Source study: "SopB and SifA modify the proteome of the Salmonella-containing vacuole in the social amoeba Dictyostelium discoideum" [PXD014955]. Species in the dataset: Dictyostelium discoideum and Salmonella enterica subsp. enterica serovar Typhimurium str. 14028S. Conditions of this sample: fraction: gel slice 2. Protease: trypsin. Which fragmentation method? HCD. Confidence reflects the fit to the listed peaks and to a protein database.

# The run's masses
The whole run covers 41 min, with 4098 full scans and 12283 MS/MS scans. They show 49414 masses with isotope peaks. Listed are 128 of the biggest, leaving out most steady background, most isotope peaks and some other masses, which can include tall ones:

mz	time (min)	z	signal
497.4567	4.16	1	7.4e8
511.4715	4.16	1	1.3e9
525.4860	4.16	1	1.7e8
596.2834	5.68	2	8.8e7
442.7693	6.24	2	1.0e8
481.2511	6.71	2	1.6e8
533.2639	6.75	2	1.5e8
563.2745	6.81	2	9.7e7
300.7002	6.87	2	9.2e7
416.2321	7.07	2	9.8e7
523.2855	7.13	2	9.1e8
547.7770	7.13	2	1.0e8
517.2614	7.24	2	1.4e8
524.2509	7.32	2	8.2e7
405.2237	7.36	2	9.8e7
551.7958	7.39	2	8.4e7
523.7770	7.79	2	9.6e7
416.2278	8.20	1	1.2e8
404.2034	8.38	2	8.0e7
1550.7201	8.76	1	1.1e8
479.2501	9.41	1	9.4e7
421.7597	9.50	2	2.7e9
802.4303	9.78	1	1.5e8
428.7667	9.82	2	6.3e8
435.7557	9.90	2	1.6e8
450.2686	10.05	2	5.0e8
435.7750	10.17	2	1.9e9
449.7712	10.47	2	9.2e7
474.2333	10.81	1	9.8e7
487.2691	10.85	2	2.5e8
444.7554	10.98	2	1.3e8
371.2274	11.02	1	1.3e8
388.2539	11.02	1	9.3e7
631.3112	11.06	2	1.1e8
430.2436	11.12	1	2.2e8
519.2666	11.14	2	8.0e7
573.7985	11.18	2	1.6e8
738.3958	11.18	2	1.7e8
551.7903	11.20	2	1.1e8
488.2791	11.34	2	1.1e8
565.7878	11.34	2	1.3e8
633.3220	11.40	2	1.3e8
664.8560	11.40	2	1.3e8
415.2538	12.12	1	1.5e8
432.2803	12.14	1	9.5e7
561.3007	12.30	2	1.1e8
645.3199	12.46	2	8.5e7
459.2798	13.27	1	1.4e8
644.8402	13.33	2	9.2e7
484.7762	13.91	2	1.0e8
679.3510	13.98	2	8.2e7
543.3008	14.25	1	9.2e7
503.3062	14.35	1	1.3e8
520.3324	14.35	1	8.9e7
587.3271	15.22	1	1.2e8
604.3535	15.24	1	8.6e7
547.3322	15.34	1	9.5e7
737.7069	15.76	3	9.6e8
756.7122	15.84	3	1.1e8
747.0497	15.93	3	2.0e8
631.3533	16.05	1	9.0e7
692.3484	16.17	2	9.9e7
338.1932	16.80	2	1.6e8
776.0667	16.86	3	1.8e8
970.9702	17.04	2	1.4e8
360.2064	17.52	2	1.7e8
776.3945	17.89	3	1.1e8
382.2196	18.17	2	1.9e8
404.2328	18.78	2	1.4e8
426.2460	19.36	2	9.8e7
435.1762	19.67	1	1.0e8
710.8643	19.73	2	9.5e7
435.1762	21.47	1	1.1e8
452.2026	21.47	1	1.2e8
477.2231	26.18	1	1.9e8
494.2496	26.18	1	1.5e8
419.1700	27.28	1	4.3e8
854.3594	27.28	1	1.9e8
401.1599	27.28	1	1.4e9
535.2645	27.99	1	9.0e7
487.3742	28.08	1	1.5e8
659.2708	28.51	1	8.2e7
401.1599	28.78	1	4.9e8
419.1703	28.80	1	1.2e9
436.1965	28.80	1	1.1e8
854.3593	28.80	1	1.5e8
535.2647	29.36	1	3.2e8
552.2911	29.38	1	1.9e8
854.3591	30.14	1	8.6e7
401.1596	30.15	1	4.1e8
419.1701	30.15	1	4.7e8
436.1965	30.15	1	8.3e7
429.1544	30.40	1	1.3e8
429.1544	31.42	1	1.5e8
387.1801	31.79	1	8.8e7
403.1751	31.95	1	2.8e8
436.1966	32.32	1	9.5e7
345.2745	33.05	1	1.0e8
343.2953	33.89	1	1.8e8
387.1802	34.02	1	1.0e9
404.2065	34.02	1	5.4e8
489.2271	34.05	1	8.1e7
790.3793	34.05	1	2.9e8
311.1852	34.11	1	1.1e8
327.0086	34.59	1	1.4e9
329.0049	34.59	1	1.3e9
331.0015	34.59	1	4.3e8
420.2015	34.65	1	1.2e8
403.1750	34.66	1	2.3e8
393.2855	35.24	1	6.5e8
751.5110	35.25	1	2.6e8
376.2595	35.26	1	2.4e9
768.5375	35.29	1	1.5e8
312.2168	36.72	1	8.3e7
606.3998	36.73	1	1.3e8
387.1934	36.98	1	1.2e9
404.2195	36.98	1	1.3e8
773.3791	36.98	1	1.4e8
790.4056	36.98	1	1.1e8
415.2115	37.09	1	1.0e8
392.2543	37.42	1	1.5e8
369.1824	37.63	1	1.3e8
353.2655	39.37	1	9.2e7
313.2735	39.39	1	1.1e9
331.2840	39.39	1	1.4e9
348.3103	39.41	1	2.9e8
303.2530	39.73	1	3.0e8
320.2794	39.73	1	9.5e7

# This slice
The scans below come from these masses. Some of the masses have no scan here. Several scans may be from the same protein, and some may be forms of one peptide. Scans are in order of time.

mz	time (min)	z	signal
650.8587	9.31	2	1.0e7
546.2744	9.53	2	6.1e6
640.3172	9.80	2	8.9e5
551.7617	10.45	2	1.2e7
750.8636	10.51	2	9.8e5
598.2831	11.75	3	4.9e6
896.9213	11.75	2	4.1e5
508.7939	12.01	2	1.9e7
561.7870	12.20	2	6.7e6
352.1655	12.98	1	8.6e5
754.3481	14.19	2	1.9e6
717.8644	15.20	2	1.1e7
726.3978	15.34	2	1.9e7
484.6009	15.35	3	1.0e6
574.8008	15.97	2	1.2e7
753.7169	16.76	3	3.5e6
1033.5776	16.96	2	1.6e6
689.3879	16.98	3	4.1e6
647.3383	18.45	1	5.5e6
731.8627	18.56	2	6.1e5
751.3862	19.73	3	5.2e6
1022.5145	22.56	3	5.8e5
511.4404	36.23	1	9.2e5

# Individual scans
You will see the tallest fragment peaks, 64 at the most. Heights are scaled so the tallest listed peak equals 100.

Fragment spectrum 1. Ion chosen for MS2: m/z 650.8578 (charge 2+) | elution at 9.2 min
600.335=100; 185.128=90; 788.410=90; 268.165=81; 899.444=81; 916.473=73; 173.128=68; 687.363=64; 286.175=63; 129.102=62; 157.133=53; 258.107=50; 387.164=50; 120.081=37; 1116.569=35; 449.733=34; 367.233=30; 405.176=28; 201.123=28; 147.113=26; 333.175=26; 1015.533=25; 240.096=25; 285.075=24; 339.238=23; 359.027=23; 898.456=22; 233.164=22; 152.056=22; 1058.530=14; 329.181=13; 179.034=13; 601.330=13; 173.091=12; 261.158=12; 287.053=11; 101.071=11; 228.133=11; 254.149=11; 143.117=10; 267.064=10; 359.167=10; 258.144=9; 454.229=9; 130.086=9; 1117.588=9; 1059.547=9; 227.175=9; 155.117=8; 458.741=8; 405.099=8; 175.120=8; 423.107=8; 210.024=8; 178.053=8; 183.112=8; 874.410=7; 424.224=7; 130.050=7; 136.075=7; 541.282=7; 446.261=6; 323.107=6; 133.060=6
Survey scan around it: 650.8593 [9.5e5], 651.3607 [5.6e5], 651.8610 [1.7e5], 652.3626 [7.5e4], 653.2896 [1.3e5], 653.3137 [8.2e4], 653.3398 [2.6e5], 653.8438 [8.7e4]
Annotated peaks:
101.071  imm(Q)
129.102  y1-H2O
130.086  y1-NH3
147.113  y1
157.133  a2
173.091  int. AT
173.128  int. TV-CO
183.112  int. TV-H2O
185.128  b2
201.123  int. TV
228.133  int. VQ
268.165  b3-H2O
286.175  b3
329.181  int. TVQ
333.175  y3
367.233  b4-H2O
446.261  y4
449.733  y9-H2O++
454.229  int. PGLAD
458.741  y9++
600.335  y6
687.363  y7
788.410  y8
898.456  y9-H2O
899.444  y9-NH3
916.473  y9
1015.533  y10
1116.569  y11
Putative peptide: IATVQTSPGLADK - firm, 99%

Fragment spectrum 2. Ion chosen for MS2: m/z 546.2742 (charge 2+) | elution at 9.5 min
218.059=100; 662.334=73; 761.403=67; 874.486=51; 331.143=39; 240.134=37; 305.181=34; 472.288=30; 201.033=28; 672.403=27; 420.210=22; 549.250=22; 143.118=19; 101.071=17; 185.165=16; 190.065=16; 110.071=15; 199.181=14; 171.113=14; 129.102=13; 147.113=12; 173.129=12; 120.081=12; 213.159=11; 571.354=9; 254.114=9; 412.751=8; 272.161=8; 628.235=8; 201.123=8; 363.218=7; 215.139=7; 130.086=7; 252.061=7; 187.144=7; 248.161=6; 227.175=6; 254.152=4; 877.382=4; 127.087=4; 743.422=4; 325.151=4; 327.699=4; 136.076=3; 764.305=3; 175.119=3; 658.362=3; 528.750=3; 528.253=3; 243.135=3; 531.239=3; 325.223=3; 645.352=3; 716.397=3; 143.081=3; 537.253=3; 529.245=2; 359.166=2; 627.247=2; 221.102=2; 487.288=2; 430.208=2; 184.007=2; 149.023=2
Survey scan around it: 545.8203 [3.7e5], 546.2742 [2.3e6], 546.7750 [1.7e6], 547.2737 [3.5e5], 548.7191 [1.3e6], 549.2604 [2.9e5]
Annotated peaks:
129.102  y1-H2O
130.086  y1-NH3
147.113  y1
185.165  int. LV-CO
190.065  a2
213.159  int. LV
215.139  int. LE-CO
218.059  b2
243.135  int. LE
248.161  y2
305.181  y3
331.143  b3
420.210  y4
430.208  b4
531.239  y5-H2O
549.250  y5
662.334  y6
761.403  y7
874.486  y8
Putative peptide: GC[Carbamidomethyl]LVLEDGTK - firm, 99%

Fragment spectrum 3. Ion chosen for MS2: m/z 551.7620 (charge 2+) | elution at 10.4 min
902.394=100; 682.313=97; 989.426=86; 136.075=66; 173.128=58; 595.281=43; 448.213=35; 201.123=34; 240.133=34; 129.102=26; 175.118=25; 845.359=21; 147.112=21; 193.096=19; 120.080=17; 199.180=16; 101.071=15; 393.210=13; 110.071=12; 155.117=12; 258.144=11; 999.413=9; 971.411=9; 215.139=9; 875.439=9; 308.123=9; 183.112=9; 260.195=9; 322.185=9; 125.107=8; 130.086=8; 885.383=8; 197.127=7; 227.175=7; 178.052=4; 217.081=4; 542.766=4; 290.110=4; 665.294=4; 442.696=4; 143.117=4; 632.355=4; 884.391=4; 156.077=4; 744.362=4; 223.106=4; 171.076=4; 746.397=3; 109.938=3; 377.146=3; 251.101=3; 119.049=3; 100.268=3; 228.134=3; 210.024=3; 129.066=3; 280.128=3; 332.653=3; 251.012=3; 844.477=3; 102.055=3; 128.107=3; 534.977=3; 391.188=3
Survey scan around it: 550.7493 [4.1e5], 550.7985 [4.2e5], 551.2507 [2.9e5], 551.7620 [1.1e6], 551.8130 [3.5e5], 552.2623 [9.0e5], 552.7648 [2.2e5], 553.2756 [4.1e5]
Annotated peaks:
102.055  imm(E)
120.080  imm(F)
136.075  imm(Y)
173.128  a2
175.118  y1
183.112  b2-H2O
201.123  b2
217.081  int. SE
223.106  int. YS-CO
240.133  b3-H2O
251.101  int. YS
258.144  b3
290.110  int. SGY-H2O
308.123  int. SGY
332.653  y6-H2O++
391.188  y3
442.696  y8-H2O++
448.213  y4
595.281  y5
682.313  y6
884.391  y8-H2O
902.394  y8
971.411  y9-H2O
989.426  y9
Putative peptide: LSGYSFGSER - firm, 99%

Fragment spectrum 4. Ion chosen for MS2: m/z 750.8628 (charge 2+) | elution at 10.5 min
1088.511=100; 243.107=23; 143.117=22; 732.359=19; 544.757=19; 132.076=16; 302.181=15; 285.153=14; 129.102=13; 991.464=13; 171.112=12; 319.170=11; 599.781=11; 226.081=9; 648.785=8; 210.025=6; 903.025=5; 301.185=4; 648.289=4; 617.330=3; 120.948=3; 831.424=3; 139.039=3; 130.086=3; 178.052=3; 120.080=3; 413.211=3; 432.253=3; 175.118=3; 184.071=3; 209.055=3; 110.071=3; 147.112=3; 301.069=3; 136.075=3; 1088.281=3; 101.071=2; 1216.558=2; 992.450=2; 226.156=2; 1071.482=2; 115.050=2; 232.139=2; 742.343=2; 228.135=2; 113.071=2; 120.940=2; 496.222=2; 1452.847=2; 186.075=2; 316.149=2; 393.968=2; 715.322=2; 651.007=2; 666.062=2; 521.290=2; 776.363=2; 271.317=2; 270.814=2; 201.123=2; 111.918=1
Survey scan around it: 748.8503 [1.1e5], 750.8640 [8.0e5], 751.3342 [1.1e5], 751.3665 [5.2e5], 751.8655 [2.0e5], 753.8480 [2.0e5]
Annotated peaks:
101.071  imm(Q)
143.117  a2
171.112  b2
175.118  y1
201.123  int. IS
228.135  int. LN
232.139  y2
243.107  int. NQ
285.153  b3
319.170  y3
413.211  b4
432.253  y4
544.757  y9++
599.781  y10-H2O++
715.322  y6-NH3
732.359  y6
742.343  prec-NH3++
831.424  y7
991.464  y8
1071.482  y9-NH3
1088.511  y9
1216.558  y10
Putative peptide: GLNQPC[Carbamidomethyl]VD[Carbamidomethyl]QISGR - tentative, 55%

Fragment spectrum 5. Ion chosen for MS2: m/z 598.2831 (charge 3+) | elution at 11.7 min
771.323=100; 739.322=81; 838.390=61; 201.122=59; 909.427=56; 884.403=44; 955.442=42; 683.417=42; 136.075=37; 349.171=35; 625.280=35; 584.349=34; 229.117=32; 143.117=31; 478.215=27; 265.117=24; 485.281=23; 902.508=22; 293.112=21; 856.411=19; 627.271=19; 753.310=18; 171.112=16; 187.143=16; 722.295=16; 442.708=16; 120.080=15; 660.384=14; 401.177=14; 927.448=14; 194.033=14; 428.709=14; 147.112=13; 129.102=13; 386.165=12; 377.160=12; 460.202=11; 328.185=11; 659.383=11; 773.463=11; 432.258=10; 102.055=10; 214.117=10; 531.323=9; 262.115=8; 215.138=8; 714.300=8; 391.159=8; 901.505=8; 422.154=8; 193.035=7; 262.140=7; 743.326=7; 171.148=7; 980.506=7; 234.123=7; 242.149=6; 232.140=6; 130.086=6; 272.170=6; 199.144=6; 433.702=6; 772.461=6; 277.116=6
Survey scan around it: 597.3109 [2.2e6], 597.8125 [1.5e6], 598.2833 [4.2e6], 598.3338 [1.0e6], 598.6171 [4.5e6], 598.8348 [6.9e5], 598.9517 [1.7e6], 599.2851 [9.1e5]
Annotated peaks:
102.055  a1
120.080  imm(F)
129.102  y1-H2O
130.086  y1-NH3
143.117  int. GL-CO
147.112  y1
171.112  int. GL
214.117  int. VN
234.123  int. NF-CO
242.149  int. GLA
262.115  int. NF
262.140  y2
277.116  int. FE
349.171  y3
377.160  b7-H2O++
386.165  b7++
391.159  int. NFE
401.177  b3
433.702  b8-H2O++
442.708  b8++
460.202  y4-H2O
478.215  y4
625.280  y5
627.271  b5
714.300  b6
722.295  y6-NH3
739.322  y6
743.326  a7
753.310  b7-H2O
771.323  b7
838.390  y7
856.411  a8
884.403  b8
909.427  y8
927.448  a9
955.442  b9
Putative peptide: ERDPESGLAVNFESDK - firm, 99%
Probable second peptide in the scan: YEELQVTVGR, charge 2, m/z 597.31; its peaks: y2 232.140, b2 293.112, b3 422.154, y4 432.258, y5 531.323, y6 659.383, y7 772.461, y8 901.505

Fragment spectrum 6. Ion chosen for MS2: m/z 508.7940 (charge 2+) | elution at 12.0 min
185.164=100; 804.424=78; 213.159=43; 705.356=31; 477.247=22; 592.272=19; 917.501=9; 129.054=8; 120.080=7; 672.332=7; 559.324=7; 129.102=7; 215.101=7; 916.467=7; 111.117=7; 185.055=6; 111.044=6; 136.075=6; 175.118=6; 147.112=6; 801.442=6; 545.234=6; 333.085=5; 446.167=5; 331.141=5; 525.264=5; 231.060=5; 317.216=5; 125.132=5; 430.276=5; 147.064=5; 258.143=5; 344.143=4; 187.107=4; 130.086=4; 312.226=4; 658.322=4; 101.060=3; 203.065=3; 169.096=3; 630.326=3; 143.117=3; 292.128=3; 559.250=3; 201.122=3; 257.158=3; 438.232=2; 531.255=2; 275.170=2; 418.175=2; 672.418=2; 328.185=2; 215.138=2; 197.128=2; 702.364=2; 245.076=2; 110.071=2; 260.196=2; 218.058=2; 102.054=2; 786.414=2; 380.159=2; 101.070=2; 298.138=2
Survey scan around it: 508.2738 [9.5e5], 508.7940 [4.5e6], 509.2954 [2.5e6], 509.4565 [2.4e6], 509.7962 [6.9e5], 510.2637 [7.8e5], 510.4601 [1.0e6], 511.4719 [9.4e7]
Annotated peaks:
129.102  y1-H2O
130.086  y1-NH3
147.112  y1
185.164  a2
213.159  b2
218.058  int. C[Carbamidomethyl]G
260.196  y2
312.226  b3
317.216  y3
328.185  int. VLD
331.141  int. C[Carbamidomethyl]GI
333.085  int. DC[Carbamidomethyl]G
446.167  int. LDC[Carbamidomethyl]G
477.247  y4
592.272  y5
705.356  y6
786.414  y7-H2O
804.424  y7
917.501  y8
Putative peptide: VIVLDC[Carbamidomethyl]GIK - firm, 99%

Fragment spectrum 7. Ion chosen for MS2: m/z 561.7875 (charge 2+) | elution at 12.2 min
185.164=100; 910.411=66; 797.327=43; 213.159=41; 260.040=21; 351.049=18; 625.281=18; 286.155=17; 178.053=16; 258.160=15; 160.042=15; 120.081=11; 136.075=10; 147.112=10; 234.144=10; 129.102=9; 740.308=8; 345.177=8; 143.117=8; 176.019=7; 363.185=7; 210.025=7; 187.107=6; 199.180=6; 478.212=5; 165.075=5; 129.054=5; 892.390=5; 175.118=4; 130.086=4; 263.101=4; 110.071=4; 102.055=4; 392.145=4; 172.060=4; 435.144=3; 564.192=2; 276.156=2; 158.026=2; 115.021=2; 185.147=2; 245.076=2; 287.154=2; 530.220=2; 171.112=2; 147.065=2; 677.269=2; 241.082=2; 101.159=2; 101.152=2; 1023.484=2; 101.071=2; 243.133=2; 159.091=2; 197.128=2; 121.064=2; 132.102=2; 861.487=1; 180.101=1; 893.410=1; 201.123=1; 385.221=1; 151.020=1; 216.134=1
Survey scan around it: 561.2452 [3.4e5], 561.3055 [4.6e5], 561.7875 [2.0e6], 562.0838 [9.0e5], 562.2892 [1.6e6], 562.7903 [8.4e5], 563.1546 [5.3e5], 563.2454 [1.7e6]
Annotated peaks:
102.055  imm(E)
120.081  imm(F)
129.102  y1-H2O
130.086  y1-NH3
143.117  int. IG-CO
147.112  y1
171.112  int. IG
185.164  a2
213.159  b2
216.134  y2-H2O
234.144  y2
245.076  int. DE
263.101  int. DF
345.177  y3-H2O
363.185  y3
392.145  int. FDE
478.212  y4
625.281  y5
740.308  y6
797.327  y7
910.411  y8
Putative peptide: VIIGDFDESK - firm, 99%

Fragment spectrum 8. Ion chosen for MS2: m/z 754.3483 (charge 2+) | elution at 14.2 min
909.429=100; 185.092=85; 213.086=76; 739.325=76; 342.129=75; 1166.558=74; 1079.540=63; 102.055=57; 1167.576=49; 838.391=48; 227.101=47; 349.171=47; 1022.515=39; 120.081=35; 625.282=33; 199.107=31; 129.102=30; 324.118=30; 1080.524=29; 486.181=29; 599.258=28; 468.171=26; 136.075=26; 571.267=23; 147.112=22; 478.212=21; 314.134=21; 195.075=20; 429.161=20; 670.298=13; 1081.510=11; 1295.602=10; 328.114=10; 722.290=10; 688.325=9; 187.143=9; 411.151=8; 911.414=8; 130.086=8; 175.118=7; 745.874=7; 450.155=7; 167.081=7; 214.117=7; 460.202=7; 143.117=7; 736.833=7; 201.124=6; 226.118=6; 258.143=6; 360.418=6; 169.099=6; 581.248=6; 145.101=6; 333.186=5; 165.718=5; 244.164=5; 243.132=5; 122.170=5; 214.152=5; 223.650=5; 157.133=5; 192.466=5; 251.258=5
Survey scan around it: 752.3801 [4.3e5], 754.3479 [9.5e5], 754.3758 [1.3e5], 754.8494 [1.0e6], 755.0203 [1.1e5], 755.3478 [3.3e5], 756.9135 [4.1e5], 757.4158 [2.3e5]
Compared with scan 5, the neutral mass is about 285.15 Da lighter. Recurring here: scan 5's y1, y3, y4, y5, y6, y7 and y8. Shifted by that mass: that scan's b5 to 342.129 (b3 here), b6 to 429.161 (b4 here), b7 to 486.181 (b5 here), b8 to 599.258 (b6 here), b9 to 670.298 (b7 here).
Annotated peaks:
102.055  imm(E)
120.081  imm(F)
129.102  y1-H2O
130.086  y1-NH3
147.112  y1
185.092  a2
195.075  b2-H2O
199.107  int. PE-CO
213.086  b2
214.117  int. VN
227.101  int. PE
258.143  int. SGL
314.134  a3
324.118  b3-H2O
342.129  b3
349.171  y3
411.151  b4-H2O
429.161  b4
460.202  y4-H2O
468.171  b5-H2O
478.212  y4
486.181  b5
571.267  a6
581.248  b6-H2O
599.258  b6
625.282  y5
670.298  b7
688.325  y13-NH3++
722.290  y6-NH3
739.325  y6
838.391  y7
909.429  y8
1022.515  y9
1079.540  y10
1166.558  y11
1295.602  y12
Putative peptide: DPESGLAVNFESDK - firm, 99%

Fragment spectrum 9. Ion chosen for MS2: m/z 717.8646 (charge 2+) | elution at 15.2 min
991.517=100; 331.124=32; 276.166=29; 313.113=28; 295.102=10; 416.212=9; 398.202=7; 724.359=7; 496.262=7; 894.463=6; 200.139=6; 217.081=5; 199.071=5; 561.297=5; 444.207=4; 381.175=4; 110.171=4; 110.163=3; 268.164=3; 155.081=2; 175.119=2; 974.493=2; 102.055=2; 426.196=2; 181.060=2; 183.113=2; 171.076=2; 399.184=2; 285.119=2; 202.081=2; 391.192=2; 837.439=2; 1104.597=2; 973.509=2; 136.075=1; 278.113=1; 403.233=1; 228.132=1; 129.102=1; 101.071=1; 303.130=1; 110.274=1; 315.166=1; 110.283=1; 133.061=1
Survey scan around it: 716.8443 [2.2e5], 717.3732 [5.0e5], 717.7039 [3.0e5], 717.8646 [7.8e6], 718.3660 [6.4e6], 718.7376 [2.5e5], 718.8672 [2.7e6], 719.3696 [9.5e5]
Annotated peaks:
102.055  a1
136.075  imm(Y)
155.081  int. PG
175.119  y1
199.071  b2-H2O
200.139  int. NI-CO
202.081  int. SN
217.081  b2
228.132  int. NI
268.164  int. IPG
276.166  y2
303.130  a3
313.113  b3-H2O
315.166  int. SNI
331.124  b3
391.192  y3
416.212  a4
426.196  b4-H2O
444.207  b4
496.262  y9++
561.297  y5
724.359  y6
837.439  y7
894.463  y8
973.509  y9-H2O
974.493  y9-NH3
991.517  y9
1104.597  y10
Putative peptide: ESNIPGLYGIDTR - firm, 99%

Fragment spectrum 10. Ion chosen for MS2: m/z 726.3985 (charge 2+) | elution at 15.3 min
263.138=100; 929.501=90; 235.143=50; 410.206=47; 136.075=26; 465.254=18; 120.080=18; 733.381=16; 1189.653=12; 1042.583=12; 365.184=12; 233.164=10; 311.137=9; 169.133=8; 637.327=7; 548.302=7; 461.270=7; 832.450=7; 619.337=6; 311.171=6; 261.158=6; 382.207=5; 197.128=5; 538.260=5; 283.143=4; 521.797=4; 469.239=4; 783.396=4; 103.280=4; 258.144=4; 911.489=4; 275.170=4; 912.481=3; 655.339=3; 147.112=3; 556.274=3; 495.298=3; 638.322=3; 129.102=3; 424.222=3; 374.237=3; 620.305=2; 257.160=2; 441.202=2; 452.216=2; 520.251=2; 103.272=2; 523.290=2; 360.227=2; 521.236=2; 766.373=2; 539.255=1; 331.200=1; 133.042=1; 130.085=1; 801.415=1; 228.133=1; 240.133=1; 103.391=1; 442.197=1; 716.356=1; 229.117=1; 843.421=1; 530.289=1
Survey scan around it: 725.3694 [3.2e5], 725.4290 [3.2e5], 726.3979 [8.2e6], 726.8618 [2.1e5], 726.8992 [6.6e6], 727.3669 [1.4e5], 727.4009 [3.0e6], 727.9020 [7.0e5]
Annotated peaks:
120.080  imm(F)
129.102  y1-H2O
130.085  y1-NH3
136.075  imm(Y)
147.112  y1
169.133  int. PV-CO
197.128  int. PV
228.133  int. VQ
233.164  int. FL-CO
235.143  a2
257.160  y2-H2O
258.144  y2-NH3
261.158  int. FL
263.138  b2
275.170  y2
283.143  int. YF-CO
311.137  int. YF
311.171  int. PVN
374.237  y3
382.207  a3
410.206  b3
424.222  int. YFL
461.270  y4
465.254  y9++
469.239  int. PVNAS
495.298  a4
521.797  y10++
523.290  b4
530.289  y5-H2O
548.302  y5
556.274  int. PVNASS
619.337  y6
716.356  y7-NH3
733.381  y7
832.450  y8
911.489  y9-H2O
912.481  y9-NH3
929.501  y9
1042.583  y10
1189.653  y11
Putative peptide: VYFLPVNASSVQK - firm, 99%

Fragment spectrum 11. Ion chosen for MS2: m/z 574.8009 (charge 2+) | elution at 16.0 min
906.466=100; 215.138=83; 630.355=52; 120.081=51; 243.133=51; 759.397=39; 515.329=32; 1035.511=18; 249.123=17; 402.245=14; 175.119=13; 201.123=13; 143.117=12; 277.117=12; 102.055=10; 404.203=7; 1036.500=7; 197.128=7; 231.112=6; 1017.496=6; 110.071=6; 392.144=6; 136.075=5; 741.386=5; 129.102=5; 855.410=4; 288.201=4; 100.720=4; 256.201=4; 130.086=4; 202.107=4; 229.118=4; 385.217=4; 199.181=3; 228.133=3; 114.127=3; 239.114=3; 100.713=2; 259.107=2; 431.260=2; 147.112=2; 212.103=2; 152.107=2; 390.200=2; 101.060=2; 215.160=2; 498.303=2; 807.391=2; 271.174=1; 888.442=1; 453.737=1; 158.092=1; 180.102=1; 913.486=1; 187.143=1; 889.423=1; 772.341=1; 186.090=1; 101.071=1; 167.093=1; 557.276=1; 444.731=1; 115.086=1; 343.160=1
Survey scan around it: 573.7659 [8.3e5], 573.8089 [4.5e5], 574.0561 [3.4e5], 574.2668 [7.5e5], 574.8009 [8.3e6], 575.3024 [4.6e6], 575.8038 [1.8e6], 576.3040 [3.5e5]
Annotated peaks:
102.055  imm(E)
120.081  imm(F)
158.092  y1-NH3
175.119  y1
201.123  int. DI-CO
215.138  a2
228.133  int. IN
229.118  int. DI
243.133  b2
249.123  int. EF-CO
259.107  int. EF-H2O
271.174  y2-NH3
277.117  int. EF
288.201  y2
343.160  int. DIN
385.217  y3-NH3
390.200  b3
392.144  int. FED
402.245  y3
444.731  y7-H2O++
453.737  y7++
498.303  y4-NH3
515.329  y4
630.355  y5
741.386  y6-H2O
759.397  y6
906.466  y7
1017.496  y8-H2O
1035.511  y8
Putative peptide: LEFEDINLR - firm, 99%

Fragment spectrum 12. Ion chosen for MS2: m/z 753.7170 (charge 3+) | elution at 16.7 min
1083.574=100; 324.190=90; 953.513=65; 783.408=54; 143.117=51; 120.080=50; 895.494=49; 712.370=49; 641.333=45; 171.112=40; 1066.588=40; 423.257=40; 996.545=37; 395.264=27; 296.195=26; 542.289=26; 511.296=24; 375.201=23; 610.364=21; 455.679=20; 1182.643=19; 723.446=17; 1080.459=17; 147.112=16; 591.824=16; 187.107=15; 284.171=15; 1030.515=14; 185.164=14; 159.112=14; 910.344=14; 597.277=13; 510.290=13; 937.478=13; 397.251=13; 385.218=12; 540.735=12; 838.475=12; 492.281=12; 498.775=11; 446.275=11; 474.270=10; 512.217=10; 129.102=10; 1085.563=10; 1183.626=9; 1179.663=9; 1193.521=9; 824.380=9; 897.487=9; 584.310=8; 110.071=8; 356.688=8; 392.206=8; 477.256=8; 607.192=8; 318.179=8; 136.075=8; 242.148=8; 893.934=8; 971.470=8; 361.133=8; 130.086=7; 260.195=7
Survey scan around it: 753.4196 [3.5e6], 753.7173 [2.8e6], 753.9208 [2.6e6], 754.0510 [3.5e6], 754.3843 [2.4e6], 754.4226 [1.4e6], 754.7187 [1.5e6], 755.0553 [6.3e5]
Annotated peaks:
110.071  imm(H)
120.080  imm(F)
129.102  y1-H2O
130.086  y1-NH3
143.117  a2
147.112  y1
171.112  b2
242.148  int. QL
284.171  y2
318.179  b3
356.688  y7++
375.201  b4
385.218  y3
392.206  y8++
446.275  a5
474.270  b5
477.256  y10++
584.310  y5
641.333  y6
712.370  y7
783.408  y8
953.513  y10
971.470  y19++
1066.588  y11
1080.459  b10
Putative peptide: AVFGVC[Carbamidomethyl]M[Oxidation]GNQLLGLAAGAQTHK - firm, 99%

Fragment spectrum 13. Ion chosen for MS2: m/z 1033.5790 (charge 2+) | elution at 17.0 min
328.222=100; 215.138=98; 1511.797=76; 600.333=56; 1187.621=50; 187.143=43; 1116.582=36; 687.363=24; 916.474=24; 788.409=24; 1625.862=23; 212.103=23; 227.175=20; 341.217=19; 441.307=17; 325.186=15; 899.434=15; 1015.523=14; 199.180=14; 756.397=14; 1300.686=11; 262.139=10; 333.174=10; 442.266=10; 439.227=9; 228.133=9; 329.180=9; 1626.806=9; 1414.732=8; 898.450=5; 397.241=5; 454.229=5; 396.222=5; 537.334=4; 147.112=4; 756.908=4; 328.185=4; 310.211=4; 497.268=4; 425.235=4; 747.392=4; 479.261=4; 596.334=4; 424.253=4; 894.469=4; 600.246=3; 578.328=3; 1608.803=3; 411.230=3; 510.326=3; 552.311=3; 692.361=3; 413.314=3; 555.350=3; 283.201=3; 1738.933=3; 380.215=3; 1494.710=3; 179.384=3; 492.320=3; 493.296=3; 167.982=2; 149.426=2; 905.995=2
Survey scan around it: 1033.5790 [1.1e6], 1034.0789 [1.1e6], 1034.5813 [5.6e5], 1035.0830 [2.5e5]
Against scan 1, the neutral mass is about 765.44 Da heavier. Recurring here: that scan's y1, y3, y6, y7, y8, y9, y10 and y11.
Annotated peaks:
147.112  y1
187.143  a2
199.180  int. IL-CO
212.103  int. NP
215.138  b2
227.175  int. IL
228.133  int. IN
262.139  y2
310.211  b3-H2O
325.186  int. INP
328.222  b3
329.180  int. TVQ
333.174  y3
341.217  int. LIN
396.222  int. PNIA
439.227  int. INPN
441.307  b4
454.229  int. PGLAD
497.268  int. PNIAT
537.334  b5-H2O
555.350  b5
596.334  int. PNIATV
600.333  y6
687.363  y7
747.392  y15-H2O++
756.397  y15++
788.409  y8
898.450  y9-H2O
899.434  y9-NH3
916.474  y9
1015.523  y10
1116.582  y11
1187.621  y12
1300.686  y13
1414.732  y14
1511.797  y15
1608.803  y16-NH3
1625.862  y16
1738.933  y17
Putative peptide: TILINPNIATVQTSPGLADK - firm, 99%

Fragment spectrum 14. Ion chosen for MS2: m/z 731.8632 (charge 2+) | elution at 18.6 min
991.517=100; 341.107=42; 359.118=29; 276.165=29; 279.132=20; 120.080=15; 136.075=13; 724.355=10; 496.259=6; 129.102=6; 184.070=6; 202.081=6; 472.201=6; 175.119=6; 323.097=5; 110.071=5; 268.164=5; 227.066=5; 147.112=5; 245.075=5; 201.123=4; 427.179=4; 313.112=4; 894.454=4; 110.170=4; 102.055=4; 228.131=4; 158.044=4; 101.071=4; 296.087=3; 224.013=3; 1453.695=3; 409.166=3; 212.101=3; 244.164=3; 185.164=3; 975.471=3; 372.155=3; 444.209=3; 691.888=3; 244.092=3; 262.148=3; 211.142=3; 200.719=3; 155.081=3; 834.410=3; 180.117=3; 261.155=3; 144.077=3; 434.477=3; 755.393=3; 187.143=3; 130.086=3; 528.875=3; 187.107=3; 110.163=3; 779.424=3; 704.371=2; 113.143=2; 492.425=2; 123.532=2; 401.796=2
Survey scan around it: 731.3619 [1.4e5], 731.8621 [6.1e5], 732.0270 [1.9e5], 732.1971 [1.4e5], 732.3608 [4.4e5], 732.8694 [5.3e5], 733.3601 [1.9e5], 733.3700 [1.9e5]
Against scan 9, the neutral mass is about 28.00 Da heavier. The peaks in common include that scan's y1, y2, y6, y8, y9 and y9++. Shifted by that mass: scan 9's b2 to 245.075, b3 to 359.118, b4 to 472.201.
Annotated peaks:
102.055  imm(E)
136.075  imm(Y)
155.081  int. PG
158.044  b1
175.119  y1
184.070  int. SN-H2O
202.081  int. SN
211.142  int. IP
227.066  b2-H2O
228.131  int. NI
245.075  b2
268.164  int. IPG
276.165  y2
341.107  b3-H2O
359.118  b3
444.209  a4
472.201  b4
496.259  y9++
724.355  y6
894.454  y8
991.517  y9
Putative peptide: [Formyl]-ESNIPGLYGIDTR - good, 85%

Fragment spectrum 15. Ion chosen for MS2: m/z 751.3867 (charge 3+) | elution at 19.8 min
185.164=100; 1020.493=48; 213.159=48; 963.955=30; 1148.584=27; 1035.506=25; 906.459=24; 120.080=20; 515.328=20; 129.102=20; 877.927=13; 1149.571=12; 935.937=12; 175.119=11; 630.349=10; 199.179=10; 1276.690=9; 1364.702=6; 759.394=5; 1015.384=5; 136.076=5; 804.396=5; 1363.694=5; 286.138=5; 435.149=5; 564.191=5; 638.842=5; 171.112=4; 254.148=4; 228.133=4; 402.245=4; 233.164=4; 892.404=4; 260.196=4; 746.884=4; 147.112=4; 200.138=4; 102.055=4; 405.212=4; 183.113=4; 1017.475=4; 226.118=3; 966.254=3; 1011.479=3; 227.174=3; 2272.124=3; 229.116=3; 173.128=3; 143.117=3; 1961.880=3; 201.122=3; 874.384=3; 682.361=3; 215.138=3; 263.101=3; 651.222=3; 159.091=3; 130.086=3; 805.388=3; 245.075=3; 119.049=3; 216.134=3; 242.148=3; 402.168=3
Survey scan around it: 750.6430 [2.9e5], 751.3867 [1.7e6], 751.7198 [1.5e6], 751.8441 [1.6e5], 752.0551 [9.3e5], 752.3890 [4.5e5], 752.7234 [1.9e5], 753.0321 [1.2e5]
Compared with scan 11, this peptide measures about 1103.55 Da heavier. Shared peaks include scan 11's y1, y3, y4, y5, y6, y7 and y8.
Annotated peaks:
102.055  imm(E)
120.080  imm(F)
143.117  int. IG-CO
171.112  int. IG
175.119  y1
185.164  a2
199.179  int. II-CO
200.138  int. IN-CO
201.122  int. DI-CO
213.159  b2
216.134  int. SK
227.174  int. II
228.133  int. IN
229.116  int. DI
245.075  int. DE
263.101  int. DF
286.138  int. IGD
402.245  y3
435.149  int. GDFD
515.328  y4
630.349  y5
638.842  y10++
682.361  y11++
746.884  y12++
759.394  y6
804.396  y13++
877.927  y14++
906.459  y7
963.955  y16++
1011.479  y17-H2O++
1020.493  y17++
1035.506  y8
1148.584  y9
1276.690  y10
Putative peptide: VIIGDFDESKLEFEDINLR - firm, 99%

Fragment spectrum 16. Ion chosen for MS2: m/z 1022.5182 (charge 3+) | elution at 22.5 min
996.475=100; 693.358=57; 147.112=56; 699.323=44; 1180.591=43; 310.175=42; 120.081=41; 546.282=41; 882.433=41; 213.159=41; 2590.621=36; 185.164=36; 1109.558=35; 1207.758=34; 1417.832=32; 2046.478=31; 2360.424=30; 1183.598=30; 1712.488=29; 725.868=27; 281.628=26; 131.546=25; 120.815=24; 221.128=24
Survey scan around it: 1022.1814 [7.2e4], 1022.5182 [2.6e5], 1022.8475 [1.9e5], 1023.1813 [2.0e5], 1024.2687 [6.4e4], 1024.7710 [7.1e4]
Annotated peaks:
120.081  imm(F)
147.112  y1
185.164  a2
213.159  b2
310.175  y2
546.282  y9-H2O++
699.323  b6
882.433  y7
996.475  y8
1109.558  y9
1180.591  y10
1183.598  y22++
Putative peptide: VIENENPDGILVTFGGQTALNC[Carbamidomethyl]GIELYK picked at isotope +1 - good, 90%

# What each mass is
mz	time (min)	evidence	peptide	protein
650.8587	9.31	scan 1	IATVQTSPGLADK	pyr1-3
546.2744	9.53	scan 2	GC[Carbamidomethyl]LVLEDGTK	pyr1-3
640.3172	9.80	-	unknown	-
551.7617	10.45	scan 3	LSGYSFGSER	pyr1-3
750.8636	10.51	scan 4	GLNQPC[Carbamidomethyl]VD[Carbamidomethyl]QISGR (uncertain)	pyr1-3, if the peptide is right
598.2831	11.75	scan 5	ERDPESGLAVNFESDK	pyr1-3
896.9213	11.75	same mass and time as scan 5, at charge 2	ERDPESGLAVNFESDK	pyr1-3
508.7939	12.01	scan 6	VIVLDC[Carbamidomethyl]GIK	pyr1-3
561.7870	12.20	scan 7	VIIGDFDESK	pyr1-3
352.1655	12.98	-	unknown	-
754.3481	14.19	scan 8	DPESGLAVNFESDK	pyr1-3
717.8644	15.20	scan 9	ESNIPGLYGIDTR	pyr1-3
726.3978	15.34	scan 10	VYFLPVNASSVQK	pyr1-3
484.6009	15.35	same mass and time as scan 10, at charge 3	VYFLPVNASSVQK	pyr1-3
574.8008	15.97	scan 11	LEFEDINLR	pyr1-3
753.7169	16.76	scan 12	AVFGVC[Carbamidomethyl]M[Oxidation]GNQLLGLAAGAQTHK	pyr1-3
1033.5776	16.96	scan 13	TILINPNIATVQTSPGLADK	pyr1-3
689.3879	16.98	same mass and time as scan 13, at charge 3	TILINPNIATVQTSPGLADK	pyr1-3
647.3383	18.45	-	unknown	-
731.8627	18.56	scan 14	[Formyl]-ESNIPGLYGIDTR	pyr1-3
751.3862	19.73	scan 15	VIIGDFDESKLEFEDINLR	pyr1-3
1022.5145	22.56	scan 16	VIENENPDGILVTFGGQTALNC[Carbamidomethyl]GIELYK picked at isotope +1	pyr1-3
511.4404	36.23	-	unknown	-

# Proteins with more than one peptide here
- Scans 1, 2, 3, 5, 6, 7, 8, 9, 10, 11, 12, 13, 14, 15 and 16: 14 peptides of Multifunctional protein pyr1-3 (pyr1-3, P20054). These scans cover residues 9-28, 74-89, 119-131, 147-165, 197-205, 270-291 and 441-501 of its 2225 residues. Scan 4 may belong here too.